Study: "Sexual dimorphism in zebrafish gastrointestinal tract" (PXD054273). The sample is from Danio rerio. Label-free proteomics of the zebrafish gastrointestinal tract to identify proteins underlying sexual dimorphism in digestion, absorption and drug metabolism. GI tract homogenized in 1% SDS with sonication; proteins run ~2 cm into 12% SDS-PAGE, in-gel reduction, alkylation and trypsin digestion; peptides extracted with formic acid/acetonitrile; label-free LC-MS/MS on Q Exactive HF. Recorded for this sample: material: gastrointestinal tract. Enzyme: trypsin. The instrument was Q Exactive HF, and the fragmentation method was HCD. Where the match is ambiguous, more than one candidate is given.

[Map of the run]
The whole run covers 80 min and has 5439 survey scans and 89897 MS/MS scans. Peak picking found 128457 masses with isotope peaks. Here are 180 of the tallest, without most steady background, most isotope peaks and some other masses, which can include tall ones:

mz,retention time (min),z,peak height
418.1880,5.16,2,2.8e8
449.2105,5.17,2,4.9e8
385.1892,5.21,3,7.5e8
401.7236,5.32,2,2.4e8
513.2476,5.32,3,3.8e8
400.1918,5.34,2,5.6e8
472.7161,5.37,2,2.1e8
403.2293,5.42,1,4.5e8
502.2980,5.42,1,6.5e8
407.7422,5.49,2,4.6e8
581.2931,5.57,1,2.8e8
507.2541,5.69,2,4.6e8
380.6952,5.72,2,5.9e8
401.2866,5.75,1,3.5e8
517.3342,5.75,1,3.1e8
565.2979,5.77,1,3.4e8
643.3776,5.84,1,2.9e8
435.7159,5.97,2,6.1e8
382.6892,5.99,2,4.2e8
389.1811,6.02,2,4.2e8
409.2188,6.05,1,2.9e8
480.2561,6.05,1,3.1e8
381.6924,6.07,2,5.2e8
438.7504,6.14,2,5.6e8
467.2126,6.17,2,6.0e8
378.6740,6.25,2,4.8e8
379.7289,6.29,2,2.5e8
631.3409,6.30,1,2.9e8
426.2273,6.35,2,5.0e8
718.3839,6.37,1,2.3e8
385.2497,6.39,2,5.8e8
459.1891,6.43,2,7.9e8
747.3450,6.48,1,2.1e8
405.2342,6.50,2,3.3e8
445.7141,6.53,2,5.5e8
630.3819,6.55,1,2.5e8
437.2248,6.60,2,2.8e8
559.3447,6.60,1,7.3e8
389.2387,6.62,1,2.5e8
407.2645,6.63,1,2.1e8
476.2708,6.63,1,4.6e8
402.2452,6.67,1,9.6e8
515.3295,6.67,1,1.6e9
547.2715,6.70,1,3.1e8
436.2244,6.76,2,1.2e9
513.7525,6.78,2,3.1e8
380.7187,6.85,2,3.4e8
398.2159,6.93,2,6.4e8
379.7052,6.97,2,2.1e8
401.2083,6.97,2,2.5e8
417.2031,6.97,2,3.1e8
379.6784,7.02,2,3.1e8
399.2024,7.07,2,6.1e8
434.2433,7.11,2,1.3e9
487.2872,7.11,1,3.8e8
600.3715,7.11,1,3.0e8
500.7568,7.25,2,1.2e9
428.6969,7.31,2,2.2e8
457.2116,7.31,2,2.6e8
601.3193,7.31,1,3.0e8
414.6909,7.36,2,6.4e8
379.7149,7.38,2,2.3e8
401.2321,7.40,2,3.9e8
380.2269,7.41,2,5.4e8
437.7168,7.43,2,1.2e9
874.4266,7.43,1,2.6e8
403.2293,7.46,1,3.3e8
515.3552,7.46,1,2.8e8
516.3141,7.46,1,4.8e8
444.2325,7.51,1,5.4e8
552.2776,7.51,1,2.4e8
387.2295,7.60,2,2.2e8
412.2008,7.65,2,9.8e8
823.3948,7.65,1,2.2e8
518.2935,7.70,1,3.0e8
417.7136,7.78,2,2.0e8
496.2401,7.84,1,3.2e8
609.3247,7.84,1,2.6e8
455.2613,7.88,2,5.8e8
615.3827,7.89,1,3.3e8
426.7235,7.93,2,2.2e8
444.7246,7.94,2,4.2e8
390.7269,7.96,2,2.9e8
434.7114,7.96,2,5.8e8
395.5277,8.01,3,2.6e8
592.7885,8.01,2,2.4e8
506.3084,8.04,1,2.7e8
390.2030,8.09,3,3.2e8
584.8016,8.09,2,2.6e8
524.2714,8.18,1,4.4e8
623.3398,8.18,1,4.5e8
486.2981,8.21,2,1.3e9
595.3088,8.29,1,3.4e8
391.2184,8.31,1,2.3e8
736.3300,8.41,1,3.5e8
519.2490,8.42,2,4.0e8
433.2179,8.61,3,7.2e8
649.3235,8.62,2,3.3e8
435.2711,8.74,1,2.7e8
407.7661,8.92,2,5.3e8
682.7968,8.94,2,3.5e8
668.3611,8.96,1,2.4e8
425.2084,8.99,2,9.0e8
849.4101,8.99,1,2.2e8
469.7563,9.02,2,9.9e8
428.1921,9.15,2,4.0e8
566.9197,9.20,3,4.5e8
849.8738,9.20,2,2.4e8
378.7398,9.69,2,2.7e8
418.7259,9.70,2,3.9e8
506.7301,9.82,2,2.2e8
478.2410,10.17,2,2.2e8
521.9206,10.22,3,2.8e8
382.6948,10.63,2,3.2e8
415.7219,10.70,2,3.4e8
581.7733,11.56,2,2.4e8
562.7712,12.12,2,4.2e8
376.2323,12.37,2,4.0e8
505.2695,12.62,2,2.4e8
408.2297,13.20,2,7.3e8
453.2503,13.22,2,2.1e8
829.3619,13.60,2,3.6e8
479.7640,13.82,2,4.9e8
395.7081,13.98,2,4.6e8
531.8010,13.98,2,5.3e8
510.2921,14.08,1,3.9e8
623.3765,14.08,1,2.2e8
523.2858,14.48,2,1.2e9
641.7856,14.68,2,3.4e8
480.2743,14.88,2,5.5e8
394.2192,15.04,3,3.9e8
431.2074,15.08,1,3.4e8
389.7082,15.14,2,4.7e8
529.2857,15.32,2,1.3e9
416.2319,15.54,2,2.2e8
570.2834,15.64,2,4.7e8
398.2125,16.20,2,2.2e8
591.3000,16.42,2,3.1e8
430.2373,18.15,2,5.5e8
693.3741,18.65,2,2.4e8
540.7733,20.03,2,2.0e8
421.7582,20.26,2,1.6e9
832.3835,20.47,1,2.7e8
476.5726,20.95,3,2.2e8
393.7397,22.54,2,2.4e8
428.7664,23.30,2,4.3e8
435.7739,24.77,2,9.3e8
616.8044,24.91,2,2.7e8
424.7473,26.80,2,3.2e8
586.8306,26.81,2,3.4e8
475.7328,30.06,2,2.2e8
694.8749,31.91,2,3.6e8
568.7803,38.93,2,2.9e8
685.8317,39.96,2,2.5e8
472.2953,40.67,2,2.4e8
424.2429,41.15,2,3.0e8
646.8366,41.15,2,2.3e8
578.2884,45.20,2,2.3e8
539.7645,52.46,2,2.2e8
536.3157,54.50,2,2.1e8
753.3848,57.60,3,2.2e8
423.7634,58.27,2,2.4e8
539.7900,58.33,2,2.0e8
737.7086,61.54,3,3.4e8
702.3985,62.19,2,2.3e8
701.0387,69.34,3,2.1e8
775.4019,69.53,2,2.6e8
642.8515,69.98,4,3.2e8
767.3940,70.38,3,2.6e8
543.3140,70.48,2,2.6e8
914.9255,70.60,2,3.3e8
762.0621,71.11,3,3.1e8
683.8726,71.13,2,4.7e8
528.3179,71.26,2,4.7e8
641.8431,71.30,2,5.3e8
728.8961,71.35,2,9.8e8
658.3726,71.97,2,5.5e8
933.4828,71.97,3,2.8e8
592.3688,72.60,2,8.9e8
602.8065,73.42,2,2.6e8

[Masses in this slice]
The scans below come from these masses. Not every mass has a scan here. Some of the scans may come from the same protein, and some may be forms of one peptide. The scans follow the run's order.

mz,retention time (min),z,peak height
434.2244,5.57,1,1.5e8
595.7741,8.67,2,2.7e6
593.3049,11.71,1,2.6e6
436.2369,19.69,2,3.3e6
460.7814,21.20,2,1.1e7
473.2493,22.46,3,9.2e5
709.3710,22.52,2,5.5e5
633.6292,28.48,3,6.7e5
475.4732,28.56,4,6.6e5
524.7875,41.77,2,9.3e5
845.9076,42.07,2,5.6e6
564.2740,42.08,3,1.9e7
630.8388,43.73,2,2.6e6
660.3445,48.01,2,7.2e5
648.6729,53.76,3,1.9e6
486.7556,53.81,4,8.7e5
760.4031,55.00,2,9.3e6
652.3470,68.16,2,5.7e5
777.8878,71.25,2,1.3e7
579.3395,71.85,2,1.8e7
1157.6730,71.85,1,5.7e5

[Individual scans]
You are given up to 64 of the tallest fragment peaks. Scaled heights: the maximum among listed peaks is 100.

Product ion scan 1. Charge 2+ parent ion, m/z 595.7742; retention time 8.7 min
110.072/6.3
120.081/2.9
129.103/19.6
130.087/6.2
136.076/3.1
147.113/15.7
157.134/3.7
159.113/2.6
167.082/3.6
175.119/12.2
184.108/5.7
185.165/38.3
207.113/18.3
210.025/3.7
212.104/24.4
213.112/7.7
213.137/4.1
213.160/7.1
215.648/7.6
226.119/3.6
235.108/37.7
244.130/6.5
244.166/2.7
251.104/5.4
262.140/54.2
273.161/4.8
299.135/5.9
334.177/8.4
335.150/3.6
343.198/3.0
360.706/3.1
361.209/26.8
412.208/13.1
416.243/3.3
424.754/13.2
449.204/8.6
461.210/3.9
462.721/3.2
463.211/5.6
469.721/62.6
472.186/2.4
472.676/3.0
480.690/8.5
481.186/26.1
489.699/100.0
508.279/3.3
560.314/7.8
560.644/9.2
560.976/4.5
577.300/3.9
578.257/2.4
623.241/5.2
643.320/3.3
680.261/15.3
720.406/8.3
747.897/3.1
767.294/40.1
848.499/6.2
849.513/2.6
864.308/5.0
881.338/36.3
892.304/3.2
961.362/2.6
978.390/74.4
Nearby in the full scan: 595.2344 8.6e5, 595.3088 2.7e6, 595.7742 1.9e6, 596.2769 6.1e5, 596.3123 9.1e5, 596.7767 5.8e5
Labelled peaks: [(175.119, "y1"), (184.108, "int(PN-CO)"), (185.165, "a2"), (212.104, "int(PN)"), (213.160, "b2"), (299.135, "int(PNS)"), (335.150, "y2"), (463.211, "y3"), (480.690, "y8-H2O++"), (481.186, "y8-NH3++"), (489.699, "y8++"), (623.241, "y4"), (680.261, "y5"), (767.294, "y6"), (864.308, "y7-NH3"), (881.338, "y7"), (961.362, "y8-NH3"), (978.390, "y8")]
Best match: VIPNSGC(+57.02)QC(+57.02)R (99%)
Protein: Alcohol dehydrogenase 8b isoform X1 (adh8b, A0AC58H0Q9)

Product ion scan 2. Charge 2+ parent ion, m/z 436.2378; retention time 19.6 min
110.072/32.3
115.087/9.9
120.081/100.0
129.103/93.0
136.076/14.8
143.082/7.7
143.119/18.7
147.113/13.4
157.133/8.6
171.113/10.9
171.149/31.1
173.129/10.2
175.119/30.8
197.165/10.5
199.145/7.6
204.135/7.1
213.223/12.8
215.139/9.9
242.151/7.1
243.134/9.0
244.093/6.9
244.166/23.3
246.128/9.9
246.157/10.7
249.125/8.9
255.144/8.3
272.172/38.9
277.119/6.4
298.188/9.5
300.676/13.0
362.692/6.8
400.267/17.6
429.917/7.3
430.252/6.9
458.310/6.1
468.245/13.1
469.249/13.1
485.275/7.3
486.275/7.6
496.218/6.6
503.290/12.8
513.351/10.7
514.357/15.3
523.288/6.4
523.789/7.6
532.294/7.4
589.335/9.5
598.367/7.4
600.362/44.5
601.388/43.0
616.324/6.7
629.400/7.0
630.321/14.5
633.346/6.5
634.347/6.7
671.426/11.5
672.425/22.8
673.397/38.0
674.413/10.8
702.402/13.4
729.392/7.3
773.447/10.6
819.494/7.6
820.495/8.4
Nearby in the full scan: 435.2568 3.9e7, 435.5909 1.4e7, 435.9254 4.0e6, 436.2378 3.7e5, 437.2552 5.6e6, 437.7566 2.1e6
Labelled peaks: [(115.087, "a2"), (129.103, "y1-H2O"), (143.082, "b2"), (147.113, "y1"), (242.151, "b3"), (244.166, "y2"), (630.321, "y5"), (729.392, "y6")]
Best match: AAVAWEPK (35%)
Protein: Alcohol dehydrogenase 8b isoform X1 (adh8b, A0AC58H0Q9), if the peptide is right

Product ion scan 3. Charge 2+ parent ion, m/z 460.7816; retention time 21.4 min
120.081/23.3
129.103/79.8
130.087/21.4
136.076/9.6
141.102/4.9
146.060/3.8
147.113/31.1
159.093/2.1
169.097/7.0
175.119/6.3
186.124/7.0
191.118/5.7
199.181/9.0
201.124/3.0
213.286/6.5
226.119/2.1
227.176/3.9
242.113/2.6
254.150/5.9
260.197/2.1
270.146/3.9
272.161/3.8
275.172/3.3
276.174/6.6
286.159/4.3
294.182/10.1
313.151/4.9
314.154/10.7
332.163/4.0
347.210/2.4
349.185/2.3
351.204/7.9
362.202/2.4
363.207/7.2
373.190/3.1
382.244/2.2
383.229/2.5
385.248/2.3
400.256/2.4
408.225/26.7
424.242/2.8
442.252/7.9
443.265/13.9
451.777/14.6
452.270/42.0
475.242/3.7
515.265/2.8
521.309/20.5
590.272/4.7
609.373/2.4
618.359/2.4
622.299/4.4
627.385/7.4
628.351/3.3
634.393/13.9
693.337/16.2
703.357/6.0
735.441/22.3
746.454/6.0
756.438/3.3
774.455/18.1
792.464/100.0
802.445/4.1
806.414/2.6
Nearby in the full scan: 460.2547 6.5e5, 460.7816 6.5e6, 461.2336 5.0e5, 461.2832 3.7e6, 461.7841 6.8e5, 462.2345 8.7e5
Labelled peaks: [(120.081, "immonium F"), (129.103, "y1-H2O"), (130.087, "y1-NH3"), (147.113, "y1"), (169.097, "b2-NH3"), (186.124, "b2"), (199.181, "int(LL-CO)"), (227.176, "int(LL)"), (254.150, "int(GTL-H2O)"), (270.146, "b3-NH3"), (272.161, "int(GTL)"), (294.182, "y2"), (351.204, "y3"), (382.244, "b4-H2O"), (383.229, "b4-NH3"), (385.248, "int(GTLL)"), (400.256, "b4"), (408.225, "y4"), (451.777, "p-H2O++"), (452.270, "p-NH3++"), (521.309, "y5"), (609.373, "b7-H2O"), (627.385, "b7"), (634.393, "y6"), (735.441, "y7"), (746.454, "a8"), (756.438, "b8-H2O"), (774.455, "b8"), (792.464, "y8")]
Best match: KGTLLGGFK (99%)
Protein: Alcohol dehydrogenase 8b isoform X1 (adh8b, A0AC58H0Q9)

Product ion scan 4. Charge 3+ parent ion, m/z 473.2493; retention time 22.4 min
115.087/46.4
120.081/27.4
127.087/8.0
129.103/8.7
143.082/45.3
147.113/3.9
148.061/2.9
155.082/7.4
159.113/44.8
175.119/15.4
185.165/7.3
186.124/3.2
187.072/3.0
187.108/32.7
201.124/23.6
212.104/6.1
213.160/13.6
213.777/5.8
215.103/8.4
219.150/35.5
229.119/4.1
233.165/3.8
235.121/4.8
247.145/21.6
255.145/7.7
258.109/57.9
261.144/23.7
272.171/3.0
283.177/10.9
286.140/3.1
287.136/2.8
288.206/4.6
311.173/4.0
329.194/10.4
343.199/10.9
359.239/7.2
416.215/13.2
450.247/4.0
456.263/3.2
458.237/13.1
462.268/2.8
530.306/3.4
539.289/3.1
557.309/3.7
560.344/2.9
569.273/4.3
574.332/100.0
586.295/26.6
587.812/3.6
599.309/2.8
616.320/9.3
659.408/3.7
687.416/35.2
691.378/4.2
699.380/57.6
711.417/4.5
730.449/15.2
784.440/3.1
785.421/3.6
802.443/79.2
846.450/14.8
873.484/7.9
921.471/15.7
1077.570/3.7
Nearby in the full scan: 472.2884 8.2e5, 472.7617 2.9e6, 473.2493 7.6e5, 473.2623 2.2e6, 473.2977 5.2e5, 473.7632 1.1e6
Labelled peaks: [(120.081, "immonium F"), (129.103, "y1-H2O"), (147.113, "y1"), (159.113, "a2"), (187.108, "b2"), (416.215, "y4"), (539.289, "y10++"), (587.812, "y11++"), (616.320, "y12++"), (691.378, "y6"), (921.471, "y8"), (1077.570, "y10")]
Best match: SVGPGVTEFKPGDK (90%)
Protein: Alcohol dehydrogenase 8b isoform X1 (adh8b, A0AC58H0Q9)

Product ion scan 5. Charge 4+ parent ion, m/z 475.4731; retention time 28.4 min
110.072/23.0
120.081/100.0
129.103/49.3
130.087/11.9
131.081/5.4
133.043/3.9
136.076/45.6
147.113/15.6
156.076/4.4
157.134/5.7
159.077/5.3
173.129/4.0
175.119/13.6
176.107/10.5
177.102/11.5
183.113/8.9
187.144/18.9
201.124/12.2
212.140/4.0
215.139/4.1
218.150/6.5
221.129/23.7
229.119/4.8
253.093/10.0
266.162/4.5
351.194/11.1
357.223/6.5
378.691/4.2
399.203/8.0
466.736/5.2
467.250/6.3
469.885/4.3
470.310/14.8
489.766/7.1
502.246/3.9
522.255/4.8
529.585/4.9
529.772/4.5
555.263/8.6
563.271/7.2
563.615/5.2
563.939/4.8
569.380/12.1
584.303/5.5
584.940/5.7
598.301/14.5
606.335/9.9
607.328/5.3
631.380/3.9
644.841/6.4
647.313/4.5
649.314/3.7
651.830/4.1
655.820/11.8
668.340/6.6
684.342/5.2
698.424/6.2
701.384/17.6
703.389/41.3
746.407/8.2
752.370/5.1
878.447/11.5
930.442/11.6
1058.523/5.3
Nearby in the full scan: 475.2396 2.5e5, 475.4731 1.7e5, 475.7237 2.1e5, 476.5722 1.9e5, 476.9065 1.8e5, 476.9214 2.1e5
Labelled peaks: [(110.072, "immonium H"), (120.081, "immonium F"), (133.043, "immonium C(cam)"), (175.119, "y1"), (221.129, "a2"), (489.766, "y8++"), (606.335, "y5"), (703.389, "y6"), (752.370, "y12++")]
Best match: FTM(+15.99)HC(+57.02)LDM(+15.99)KPGFINR (90%)
Protein: Beta-galactosidase (si:dkey-224e22.2, A2BIK1)

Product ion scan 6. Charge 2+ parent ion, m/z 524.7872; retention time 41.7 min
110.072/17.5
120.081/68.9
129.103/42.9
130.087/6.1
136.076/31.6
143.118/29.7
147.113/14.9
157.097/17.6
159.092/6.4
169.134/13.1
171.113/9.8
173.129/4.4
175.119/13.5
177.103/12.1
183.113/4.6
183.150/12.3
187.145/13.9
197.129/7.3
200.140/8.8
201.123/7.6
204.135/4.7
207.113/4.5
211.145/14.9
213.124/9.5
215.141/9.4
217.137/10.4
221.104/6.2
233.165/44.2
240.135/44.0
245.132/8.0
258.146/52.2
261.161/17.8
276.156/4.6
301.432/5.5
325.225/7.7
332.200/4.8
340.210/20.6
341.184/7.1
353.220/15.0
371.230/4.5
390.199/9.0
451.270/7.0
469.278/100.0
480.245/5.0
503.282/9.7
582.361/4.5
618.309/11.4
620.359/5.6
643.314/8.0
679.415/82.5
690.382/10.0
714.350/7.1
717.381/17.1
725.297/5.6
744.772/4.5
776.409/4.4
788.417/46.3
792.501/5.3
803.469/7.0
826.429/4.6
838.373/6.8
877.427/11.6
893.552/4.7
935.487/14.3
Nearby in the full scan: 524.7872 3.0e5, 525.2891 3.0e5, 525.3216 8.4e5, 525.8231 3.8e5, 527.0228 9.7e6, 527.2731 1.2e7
Labelled peaks: [(120.081, "immonium F"), (129.103, "y1-H2O"), (130.087, "y1-NH3"), (147.113, "y1"), (233.165, "a2"), (258.146, "y2-H2O"), (261.161, "b2"), (276.156, "y2"), (332.200, "b3"), (390.199, "y3"), (503.282, "y4"), (618.309, "y5"), (717.381, "y6"), (788.417, "y7"), (935.487, "y8")]
Best match: IFAVDINEK (99%)
Protein: Alcohol dehydrogenase 8b isoform X1 (adh8b, A0AC58H0Q9)
Likely also present: GVTLPLPPAGK (2+, m/z 525.32): b2 157.097, y2 204.135, b4 371.230, y5 469.278, y6 582.361, y7 679.415, y8 792.501, y9 893.552

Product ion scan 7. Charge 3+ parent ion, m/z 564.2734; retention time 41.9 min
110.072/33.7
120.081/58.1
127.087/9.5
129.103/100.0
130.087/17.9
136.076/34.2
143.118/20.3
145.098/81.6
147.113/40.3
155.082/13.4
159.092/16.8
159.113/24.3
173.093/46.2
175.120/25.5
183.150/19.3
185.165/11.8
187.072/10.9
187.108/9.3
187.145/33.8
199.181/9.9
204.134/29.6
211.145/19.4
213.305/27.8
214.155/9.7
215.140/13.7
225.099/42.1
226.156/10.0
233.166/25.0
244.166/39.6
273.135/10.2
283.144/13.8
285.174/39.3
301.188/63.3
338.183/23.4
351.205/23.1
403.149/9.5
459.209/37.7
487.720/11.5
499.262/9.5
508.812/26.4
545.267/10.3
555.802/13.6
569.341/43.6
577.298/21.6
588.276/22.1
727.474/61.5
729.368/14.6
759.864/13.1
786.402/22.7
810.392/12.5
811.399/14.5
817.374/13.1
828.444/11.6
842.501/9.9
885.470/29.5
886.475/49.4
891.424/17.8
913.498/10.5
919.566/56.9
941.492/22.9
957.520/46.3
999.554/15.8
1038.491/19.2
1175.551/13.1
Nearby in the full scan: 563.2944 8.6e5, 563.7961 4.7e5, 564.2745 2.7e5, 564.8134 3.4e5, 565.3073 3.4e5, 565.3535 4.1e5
Labelled peaks: [(110.072, "immonium H"), (120.081, "immonium F"), (129.103, "y1-H2O"), (130.087, "y1-NH3"), (145.098, "a2"), (147.113, "y1"), (155.082, "b2-H2O"), (173.093, "b2"), (187.108, "y2-NH3"), (204.134, "y2"), (351.205, "y3"), (577.298, "y5"), (588.276, "y10++"), (759.864, "y13++"), (810.392, "y14++"), (891.424, "y8"), (1038.491, "y9"), (1175.551, "y10")]
Best match: ATETIHFAENPEFGK (99%)
Protein: Beta-galactosidase (si:dkey-224e22.2, A2BIK1)

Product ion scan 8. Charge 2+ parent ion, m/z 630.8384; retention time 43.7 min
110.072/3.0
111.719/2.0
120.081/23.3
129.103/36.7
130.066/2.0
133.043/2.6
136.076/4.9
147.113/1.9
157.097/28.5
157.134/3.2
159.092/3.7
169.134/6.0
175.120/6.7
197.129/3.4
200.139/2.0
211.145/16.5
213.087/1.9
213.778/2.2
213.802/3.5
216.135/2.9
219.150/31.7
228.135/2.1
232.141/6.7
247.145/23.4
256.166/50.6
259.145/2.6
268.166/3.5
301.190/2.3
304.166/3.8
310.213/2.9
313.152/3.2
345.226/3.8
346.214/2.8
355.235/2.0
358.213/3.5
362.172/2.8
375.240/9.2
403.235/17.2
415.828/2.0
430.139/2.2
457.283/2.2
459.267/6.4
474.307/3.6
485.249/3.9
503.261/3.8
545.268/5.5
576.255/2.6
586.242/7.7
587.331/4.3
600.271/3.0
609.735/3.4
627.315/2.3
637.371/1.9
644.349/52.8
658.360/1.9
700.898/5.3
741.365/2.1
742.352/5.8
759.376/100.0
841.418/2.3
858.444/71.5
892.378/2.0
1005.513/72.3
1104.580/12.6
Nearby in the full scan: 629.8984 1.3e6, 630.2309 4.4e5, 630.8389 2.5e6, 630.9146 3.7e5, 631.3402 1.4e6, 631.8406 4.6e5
Labelled peaks: [(120.081, "immonium F"), (129.103, "a2"), (157.097, "b2"), (175.120, "y1"), (200.139, "int(NL-CO)"), (219.150, "int(VF-CO)"), (228.135, "int(NL)"), (232.141, "y2"), (247.145, "int(VF)"), (256.166, "b3"), (345.226, "y3"), (346.214, "int(VVF)"), (362.172, "int(FVN(+0.98))"), (375.240, "a4"), (403.235, "b4"), (459.267, "y4"), (503.261, "y9++"), (587.331, "y5"), (644.349, "y6"), (742.352, "y7-NH3"), (759.376, "y7"), (841.418, "y8-NH3"), (858.444, "y8"), (1005.513, "y9"), (1104.580, "y10")]
Best match: GVVFVN(+0.98)GQNLGR (90%) / GVVFVN(+0.98)GQNIGR (10%)
Mass alone cannot separate the I and L versions.
Protein: Beta-galactosidase (si:dkey-224e22.2, A2BIK1)

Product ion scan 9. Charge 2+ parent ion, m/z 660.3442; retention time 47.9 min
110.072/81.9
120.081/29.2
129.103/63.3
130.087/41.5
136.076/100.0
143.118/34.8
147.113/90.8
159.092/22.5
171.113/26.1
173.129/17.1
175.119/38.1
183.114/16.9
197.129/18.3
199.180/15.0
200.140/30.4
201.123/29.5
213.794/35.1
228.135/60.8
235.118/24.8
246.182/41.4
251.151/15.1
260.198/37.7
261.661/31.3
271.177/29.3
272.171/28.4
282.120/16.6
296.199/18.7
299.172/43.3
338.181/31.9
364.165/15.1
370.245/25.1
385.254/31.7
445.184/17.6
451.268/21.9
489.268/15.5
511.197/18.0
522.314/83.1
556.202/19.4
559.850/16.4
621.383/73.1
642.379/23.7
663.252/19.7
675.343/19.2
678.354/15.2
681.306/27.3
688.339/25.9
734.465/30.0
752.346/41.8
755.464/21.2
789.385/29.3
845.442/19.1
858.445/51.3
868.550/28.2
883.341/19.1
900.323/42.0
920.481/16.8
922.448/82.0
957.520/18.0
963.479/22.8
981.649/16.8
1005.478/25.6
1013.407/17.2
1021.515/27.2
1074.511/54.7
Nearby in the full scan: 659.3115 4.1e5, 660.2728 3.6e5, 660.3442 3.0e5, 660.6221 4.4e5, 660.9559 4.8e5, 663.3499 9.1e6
Labelled peaks: [(129.103, "y1-H2O"), (130.087, "y1-NH3"), (143.118, "a2"), (147.113, "y1"), (171.113, "b2"), (200.140, "a3"), (228.135, "b3"), (271.177, "a4"), (299.172, "b4"), (364.165, "y3"), (511.197, "y4"), (681.306, "y6"), (752.346, "y7"), (858.445, "y9-CH4SO"), (922.448, "y9"), (957.520, "y10-CH4SO"), (1021.515, "y10")]
Best match: GLGAVGLAAVM(+15.99)GC(+57.02)K (99%)
Protein: Alcohol dehydrogenase 8b isoform X1 (adh8b, A0AC58H0Q9)

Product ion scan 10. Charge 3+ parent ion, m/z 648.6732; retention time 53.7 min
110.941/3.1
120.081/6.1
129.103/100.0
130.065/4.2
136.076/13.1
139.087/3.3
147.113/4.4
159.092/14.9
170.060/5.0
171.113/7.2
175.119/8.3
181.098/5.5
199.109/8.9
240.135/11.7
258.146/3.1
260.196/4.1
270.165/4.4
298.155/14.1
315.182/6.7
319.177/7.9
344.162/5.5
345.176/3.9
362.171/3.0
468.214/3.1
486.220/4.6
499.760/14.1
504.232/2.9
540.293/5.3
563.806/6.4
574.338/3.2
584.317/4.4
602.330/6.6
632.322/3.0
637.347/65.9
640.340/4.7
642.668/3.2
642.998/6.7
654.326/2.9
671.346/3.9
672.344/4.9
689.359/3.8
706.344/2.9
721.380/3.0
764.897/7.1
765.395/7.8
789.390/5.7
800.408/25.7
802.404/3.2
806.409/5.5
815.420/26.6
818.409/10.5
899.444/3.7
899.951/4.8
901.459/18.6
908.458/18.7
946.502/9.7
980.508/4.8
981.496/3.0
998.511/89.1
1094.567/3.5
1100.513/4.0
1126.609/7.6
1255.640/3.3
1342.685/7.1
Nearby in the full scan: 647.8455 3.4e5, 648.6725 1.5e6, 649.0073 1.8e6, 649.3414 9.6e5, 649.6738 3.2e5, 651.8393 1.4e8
Labelled peaks: [(120.081, "immonium F"), (136.076, "immonium Y"), (159.092, "immonium W"), (171.113, "int(PT-CO)"), (175.119, "y1"), (181.098, "int(PT-H2O)"), (199.109, "int(PT)"), (240.135, "int(EK-H2O)"), (258.146, "int(EK)"), (298.155, "b2-NH3"), (315.182, "b2"), (319.177, "y5++"), (344.162, "int(PTY-H2O)"), (345.176, "int(SEK)"), (362.171, "int(PTY)"), (499.760, "y8++"), (540.293, "y4"), (563.806, "y9++"), (574.338, "a5"), (584.317, "b5-H2O"), (602.330, "b5"), (637.347, "y5"), (642.668, "p-H2O+++"), (642.998, "p-NH3+++"), (689.359, "b6"), (721.380, "y12++"), (764.897, "y13++"), (765.395, "y13++ isotope"), (800.408, "y6"), (806.409, "y14-H2O++"), (815.420, "y14++"), (818.409, "b7"), (899.951, "y15-NH3++"), (901.459, "y7"), (908.458, "y15++"), (946.502, "b8"), (980.508, "y8-H2O"), (998.511, "y8"), (1126.609, "y9"), (1255.640, "y10"), (1342.685, "y11")]
Best match: KWTSVSEKPTYPAFFR (99%)
Protein: Beta-galactosidase (si:dkey-224e22.2, A2BIK1)

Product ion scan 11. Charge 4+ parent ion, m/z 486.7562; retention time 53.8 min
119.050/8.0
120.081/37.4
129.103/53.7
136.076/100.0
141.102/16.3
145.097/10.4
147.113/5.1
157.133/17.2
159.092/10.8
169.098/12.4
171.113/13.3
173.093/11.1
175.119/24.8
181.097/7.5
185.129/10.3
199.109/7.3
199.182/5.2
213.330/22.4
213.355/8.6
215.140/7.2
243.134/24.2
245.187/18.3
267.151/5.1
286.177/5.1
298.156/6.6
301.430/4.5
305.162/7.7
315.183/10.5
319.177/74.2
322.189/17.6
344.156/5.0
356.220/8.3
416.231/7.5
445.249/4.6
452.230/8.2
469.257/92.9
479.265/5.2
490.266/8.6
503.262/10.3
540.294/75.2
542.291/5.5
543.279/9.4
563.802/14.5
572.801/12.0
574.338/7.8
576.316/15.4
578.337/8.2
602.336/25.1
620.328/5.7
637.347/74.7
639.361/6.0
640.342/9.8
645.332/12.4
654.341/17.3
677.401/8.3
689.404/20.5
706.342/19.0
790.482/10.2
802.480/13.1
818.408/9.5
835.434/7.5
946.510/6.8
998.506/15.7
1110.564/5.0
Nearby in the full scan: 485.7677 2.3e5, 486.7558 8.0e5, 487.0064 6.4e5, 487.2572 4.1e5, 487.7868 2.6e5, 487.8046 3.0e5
Same neutral mass as scan 10, in a different charge state and at about the same time. Shared peaks include scan 10's b7, b8, y1, y4, y5, y5++, y8 and y9++.
Labelled peaks: [(120.081, "immonium F"), (136.076, "immonium Y"), (141.102, "int(PA-CO)"), (159.092, "immonium W"), (169.098, "int(PA)"), (171.113, "int(PT-CO)"), (175.119, "y1"), (181.097, "int(PT-H2O)"), (199.109, "int(PT)"), (298.156, "b2-NH3"), (305.162, "y2-NH3"), (315.183, "b2"), (319.177, "y5++"), (322.189, "y2"), (416.231, "b3"), (452.230, "y3-NH3"), (469.257, "y3"), (490.266, "int(KPTY)"), (503.262, "b4"), (540.294, "y4"), (563.802, "y9++"), (572.801, "b10++"), (574.338, "a5"), (602.336, "b5"), (620.328, "y5-NH3"), (637.347, "y5"), (645.332, "b11-H2O++"), (654.341, "b11++"), (818.408, "b7"), (946.510, "b8"), (998.506, "y8")]
Best match: KWTSVSEKPTYPAFFR (99%)
Protein: Beta-galactosidase (si:dkey-224e22.2, A2BIK1)

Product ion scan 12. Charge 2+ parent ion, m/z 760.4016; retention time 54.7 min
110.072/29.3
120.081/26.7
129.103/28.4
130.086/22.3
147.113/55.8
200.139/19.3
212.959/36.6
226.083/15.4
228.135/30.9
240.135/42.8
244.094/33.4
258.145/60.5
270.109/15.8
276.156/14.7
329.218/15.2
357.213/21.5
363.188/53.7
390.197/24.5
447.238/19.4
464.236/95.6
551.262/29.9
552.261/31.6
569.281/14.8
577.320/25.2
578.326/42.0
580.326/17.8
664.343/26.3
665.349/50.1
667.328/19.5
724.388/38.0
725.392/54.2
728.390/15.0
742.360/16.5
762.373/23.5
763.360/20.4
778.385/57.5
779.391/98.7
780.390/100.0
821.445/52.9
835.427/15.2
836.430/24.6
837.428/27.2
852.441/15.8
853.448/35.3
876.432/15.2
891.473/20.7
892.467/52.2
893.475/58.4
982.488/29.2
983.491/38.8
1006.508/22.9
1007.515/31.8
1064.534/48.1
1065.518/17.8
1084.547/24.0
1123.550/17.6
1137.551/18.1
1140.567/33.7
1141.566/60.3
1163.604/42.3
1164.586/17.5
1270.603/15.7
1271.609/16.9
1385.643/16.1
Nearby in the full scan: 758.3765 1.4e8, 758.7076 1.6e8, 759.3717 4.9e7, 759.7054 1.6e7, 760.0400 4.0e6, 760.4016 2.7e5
Labelled peaks: [(120.081, "immonium F"), (129.103, "y1-H2O"), (130.086, "y1-NH3"), (147.113, "y1"), (240.135, "b3-H2O"), (258.145, "b3"), (329.218, "a4"), (357.213, "b4"), (724.388, "y6"), (779.391, "b8-NH3"), (780.390, "b8-NH3 isotope"), (821.445, "y7"), (1064.534, "y9"), (1163.604, "y10")]
Best match: GSLVVDQPTDTFIK (90%)
Protein: Beta-galactosidase (si:dkey-224e22.2, A2BIK1)

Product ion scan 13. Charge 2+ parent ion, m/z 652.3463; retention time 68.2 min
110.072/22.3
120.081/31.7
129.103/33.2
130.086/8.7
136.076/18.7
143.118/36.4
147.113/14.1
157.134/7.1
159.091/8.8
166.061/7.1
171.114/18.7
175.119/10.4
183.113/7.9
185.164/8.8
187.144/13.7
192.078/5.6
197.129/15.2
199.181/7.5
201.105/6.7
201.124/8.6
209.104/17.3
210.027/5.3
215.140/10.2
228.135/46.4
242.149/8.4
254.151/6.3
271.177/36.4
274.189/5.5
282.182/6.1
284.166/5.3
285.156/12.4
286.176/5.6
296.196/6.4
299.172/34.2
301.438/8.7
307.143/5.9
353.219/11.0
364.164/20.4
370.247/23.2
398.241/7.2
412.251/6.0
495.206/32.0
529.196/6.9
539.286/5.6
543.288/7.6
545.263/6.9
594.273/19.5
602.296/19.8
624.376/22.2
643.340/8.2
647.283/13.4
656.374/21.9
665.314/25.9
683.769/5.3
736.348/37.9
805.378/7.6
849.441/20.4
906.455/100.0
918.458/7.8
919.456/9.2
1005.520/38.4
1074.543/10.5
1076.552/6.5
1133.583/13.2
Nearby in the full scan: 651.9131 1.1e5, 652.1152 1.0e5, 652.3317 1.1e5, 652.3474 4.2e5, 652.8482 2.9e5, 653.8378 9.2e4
Relative to scan 9, this peptide measures about 16.00 Da lighter. The peaks in common include scan 9's b2, b3, b4, y1 and y3. Shifted by that mass: that scan's y4 to 495.206, y6 to 665.314, y7 to 736.348, y9 to 906.455, y10 to 1005.520.
Labelled peaks: [(129.103, "y1-H2O"), (130.086, "y1-NH3"), (143.118, "a2"), (147.113, "y1"), (171.114, "b2"), (228.135, "b3"), (242.149, "int(LGA)"), (271.177, "a4"), (285.156, "int(GAVG)"), (299.172, "b4"), (307.143, "y2"), (364.164, "y3"), (370.247, "a5"), (398.241, "b5"), (495.206, "y4"), (594.273, "y5"), (643.340, "p-H2O++"), (665.314, "y6"), (736.348, "y7"), (849.441, "y8"), (906.455, "y9"), (1005.520, "y10"), (1076.552, "y11"), (1133.583, "y12")]
Best match: GLGAVGLAAVMGC(+57.02)K (99%)
Protein: Alcohol dehydrogenase 8b isoform X1 (adh8b, A0AC58H0Q9)

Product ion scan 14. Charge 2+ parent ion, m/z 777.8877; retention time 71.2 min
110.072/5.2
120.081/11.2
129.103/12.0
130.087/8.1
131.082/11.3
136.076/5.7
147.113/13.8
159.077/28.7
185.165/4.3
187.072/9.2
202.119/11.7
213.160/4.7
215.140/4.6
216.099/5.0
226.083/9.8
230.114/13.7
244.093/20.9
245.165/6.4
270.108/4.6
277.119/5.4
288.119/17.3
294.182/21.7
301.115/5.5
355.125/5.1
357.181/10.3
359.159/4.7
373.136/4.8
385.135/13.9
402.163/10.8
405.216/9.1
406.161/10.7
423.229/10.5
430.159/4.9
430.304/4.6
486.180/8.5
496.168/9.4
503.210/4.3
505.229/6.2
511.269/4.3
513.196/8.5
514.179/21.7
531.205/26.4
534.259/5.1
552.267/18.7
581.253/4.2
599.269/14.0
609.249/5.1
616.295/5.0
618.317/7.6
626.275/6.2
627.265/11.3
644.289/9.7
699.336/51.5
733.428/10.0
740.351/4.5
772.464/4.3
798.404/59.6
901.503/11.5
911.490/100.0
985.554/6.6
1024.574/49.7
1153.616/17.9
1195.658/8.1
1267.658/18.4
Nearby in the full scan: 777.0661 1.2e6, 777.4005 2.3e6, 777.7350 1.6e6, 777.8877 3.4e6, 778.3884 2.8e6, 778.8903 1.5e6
Labelled peaks: [(120.081, "immonium F"), (129.103, "y1-H2O"), (130.087, "y1-NH3"), (131.082, "a2"), (147.113, "y1"), (159.077, "b2"), (185.165, "int(IV-CO)"), (187.072, "int(GE)"), (213.160, "int(IV)"), (216.099, "int(EN-CO)"), (226.083, "int(EN-H2O)"), (244.093, "int(EN)"), (270.108, "b3-H2O"), (277.119, "int(FE)"), (288.119, "b3"), (294.182, "y2"), (301.115, "int(GEN)"), (355.125, "int(ENE-H2O)"), (373.136, "int(ENE)"), (385.135, "b4-NH3"), (402.163, "b4"), (405.216, "y3-H2O"), (406.161, "int(FEE)"), (423.229, "y3"), (430.159, "int(GENE)"), (503.210, "a5"), (505.229, "int(VFEE)"), (513.196, "b5-H2O"), (514.179, "b5-NH3"), (531.205, "b5"), (534.259, "y4-H2O"), (552.267, "y4"), (616.295, "a6"), (626.275, "b6-H2O"), (627.265, "b6-NH3"), (644.289, "b6"), (699.336, "y5"), (740.351, "b7-NH3"), (798.404, "y6"), (911.490, "y7"), (1024.574, "y8"), (1153.616, "y9"), (1267.658, "y10")]
Best match: TGENEIIVFEEFK (99%)
Protein: Beta-galactosidase (si:dkey-224e22.2, A2BIK1)

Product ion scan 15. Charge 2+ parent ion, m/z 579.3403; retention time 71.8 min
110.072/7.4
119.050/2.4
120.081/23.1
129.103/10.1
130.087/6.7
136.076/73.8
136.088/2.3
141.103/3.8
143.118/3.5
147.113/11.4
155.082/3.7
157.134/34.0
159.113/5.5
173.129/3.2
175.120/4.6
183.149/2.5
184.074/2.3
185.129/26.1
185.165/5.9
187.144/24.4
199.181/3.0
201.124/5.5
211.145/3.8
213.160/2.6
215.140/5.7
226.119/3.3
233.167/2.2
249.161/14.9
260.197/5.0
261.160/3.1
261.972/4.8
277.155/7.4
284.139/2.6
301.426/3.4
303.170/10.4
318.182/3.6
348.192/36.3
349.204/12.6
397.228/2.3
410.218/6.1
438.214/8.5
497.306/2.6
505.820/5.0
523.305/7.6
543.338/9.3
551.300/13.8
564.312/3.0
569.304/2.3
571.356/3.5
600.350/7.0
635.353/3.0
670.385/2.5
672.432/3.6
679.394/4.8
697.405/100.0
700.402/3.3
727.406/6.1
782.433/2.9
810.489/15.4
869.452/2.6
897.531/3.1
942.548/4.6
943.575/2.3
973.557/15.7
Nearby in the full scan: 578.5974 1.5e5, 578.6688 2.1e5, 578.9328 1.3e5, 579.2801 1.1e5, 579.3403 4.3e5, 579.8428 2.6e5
Labelled peaks: [(129.103, "y1-H2O"), (130.087, "y1-NH3"), (136.076, "immonium Y"), (147.113, "y1"), (155.082, "int(PG)"), (157.134, "a2"), (183.149, "int(LP-CO)"), (185.129, "b2"), (211.145, "int(LP)"), (249.161, "int(LY-CO)"), (260.197, "y2"), (277.155, "int(LY)"), (284.139, "int(PW)"), (348.192, "b3"), (349.204, "y6++"), (438.214, "int(PGPW)"), (551.300, "int(PGPWL)"), (600.350, "y5"), (697.405, "y6"), (810.489, "y7"), (973.557, "y8")]
Best match: ALYLPGPWLK (99%)
Protein: Beta-galactosidase (si:dkey-224e22.2, A2BIK1)

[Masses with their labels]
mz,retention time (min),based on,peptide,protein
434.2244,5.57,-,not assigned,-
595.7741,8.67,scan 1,VIPNSGC(+57.02)QC(+57.02)R,adh8b
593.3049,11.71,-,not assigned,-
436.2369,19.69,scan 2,AAVAWEPK (only a guess),"adh8b, if the peptide is right"
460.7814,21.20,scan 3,KGTLLGGFK,adh8b
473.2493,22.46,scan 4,SVGPGVTEFKPGDK,adh8b
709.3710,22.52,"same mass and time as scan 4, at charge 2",SVGPGVTEFKPGDK,adh8b
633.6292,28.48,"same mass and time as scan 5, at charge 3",FTM(+15.99)HC(+57.02)LDM(+15.99)KPGFINR,si:dkey-224e22.2
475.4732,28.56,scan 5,FTM(+15.99)HC(+57.02)LDM(+15.99)KPGFINR,si:dkey-224e22.2
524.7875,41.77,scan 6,IFAVDINEK,adh8b
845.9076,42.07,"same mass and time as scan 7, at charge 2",ATETIHFAENPEFGK,si:dkey-224e22.2
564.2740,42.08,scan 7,ATETIHFAENPEFGK,si:dkey-224e22.2
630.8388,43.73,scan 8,GVVFVN(+0.98)GQNLGR,si:dkey-224e22.2
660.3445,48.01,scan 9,GLGAVGLAAVM(+15.99)GC(+57.02)K,adh8b
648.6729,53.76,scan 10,KWTSVSEKPTYPAFFR,si:dkey-224e22.2
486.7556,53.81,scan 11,KWTSVSEKPTYPAFFR,si:dkey-224e22.2
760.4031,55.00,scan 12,GSLVVDQPTDTFIK,si:dkey-224e22.2
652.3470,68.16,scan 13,GLGAVGLAAVMGC(+57.02)K,adh8b
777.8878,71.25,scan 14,TGENEIIVFEEFK,si:dkey-224e22.2
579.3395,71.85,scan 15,ALYLPGPWLK,si:dkey-224e22.2
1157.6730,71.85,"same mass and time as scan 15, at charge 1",ALYLPGPWLK,si:dkey-224e22.2

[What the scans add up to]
- Scans 1, 3, 4, 6, 9 and 13: 5 peptides of Alcohol dehydrogenase 8b isoform X1 (adh8b, A0AC58H0Q9). These scans cover residues 77-100, 201-214, 221-229 and 315-323 of its 376 residues. Scan 2 may belong here too.
- Scans 5, 7, 8, 10, 11, 12, 14 and 15: 7 peptides of Beta-galactosidase (si:dkey-224e22.2, A2BIK1). These scans cover residues 478-492, 497-526, 533-544 and 553-590 of its 603 residues.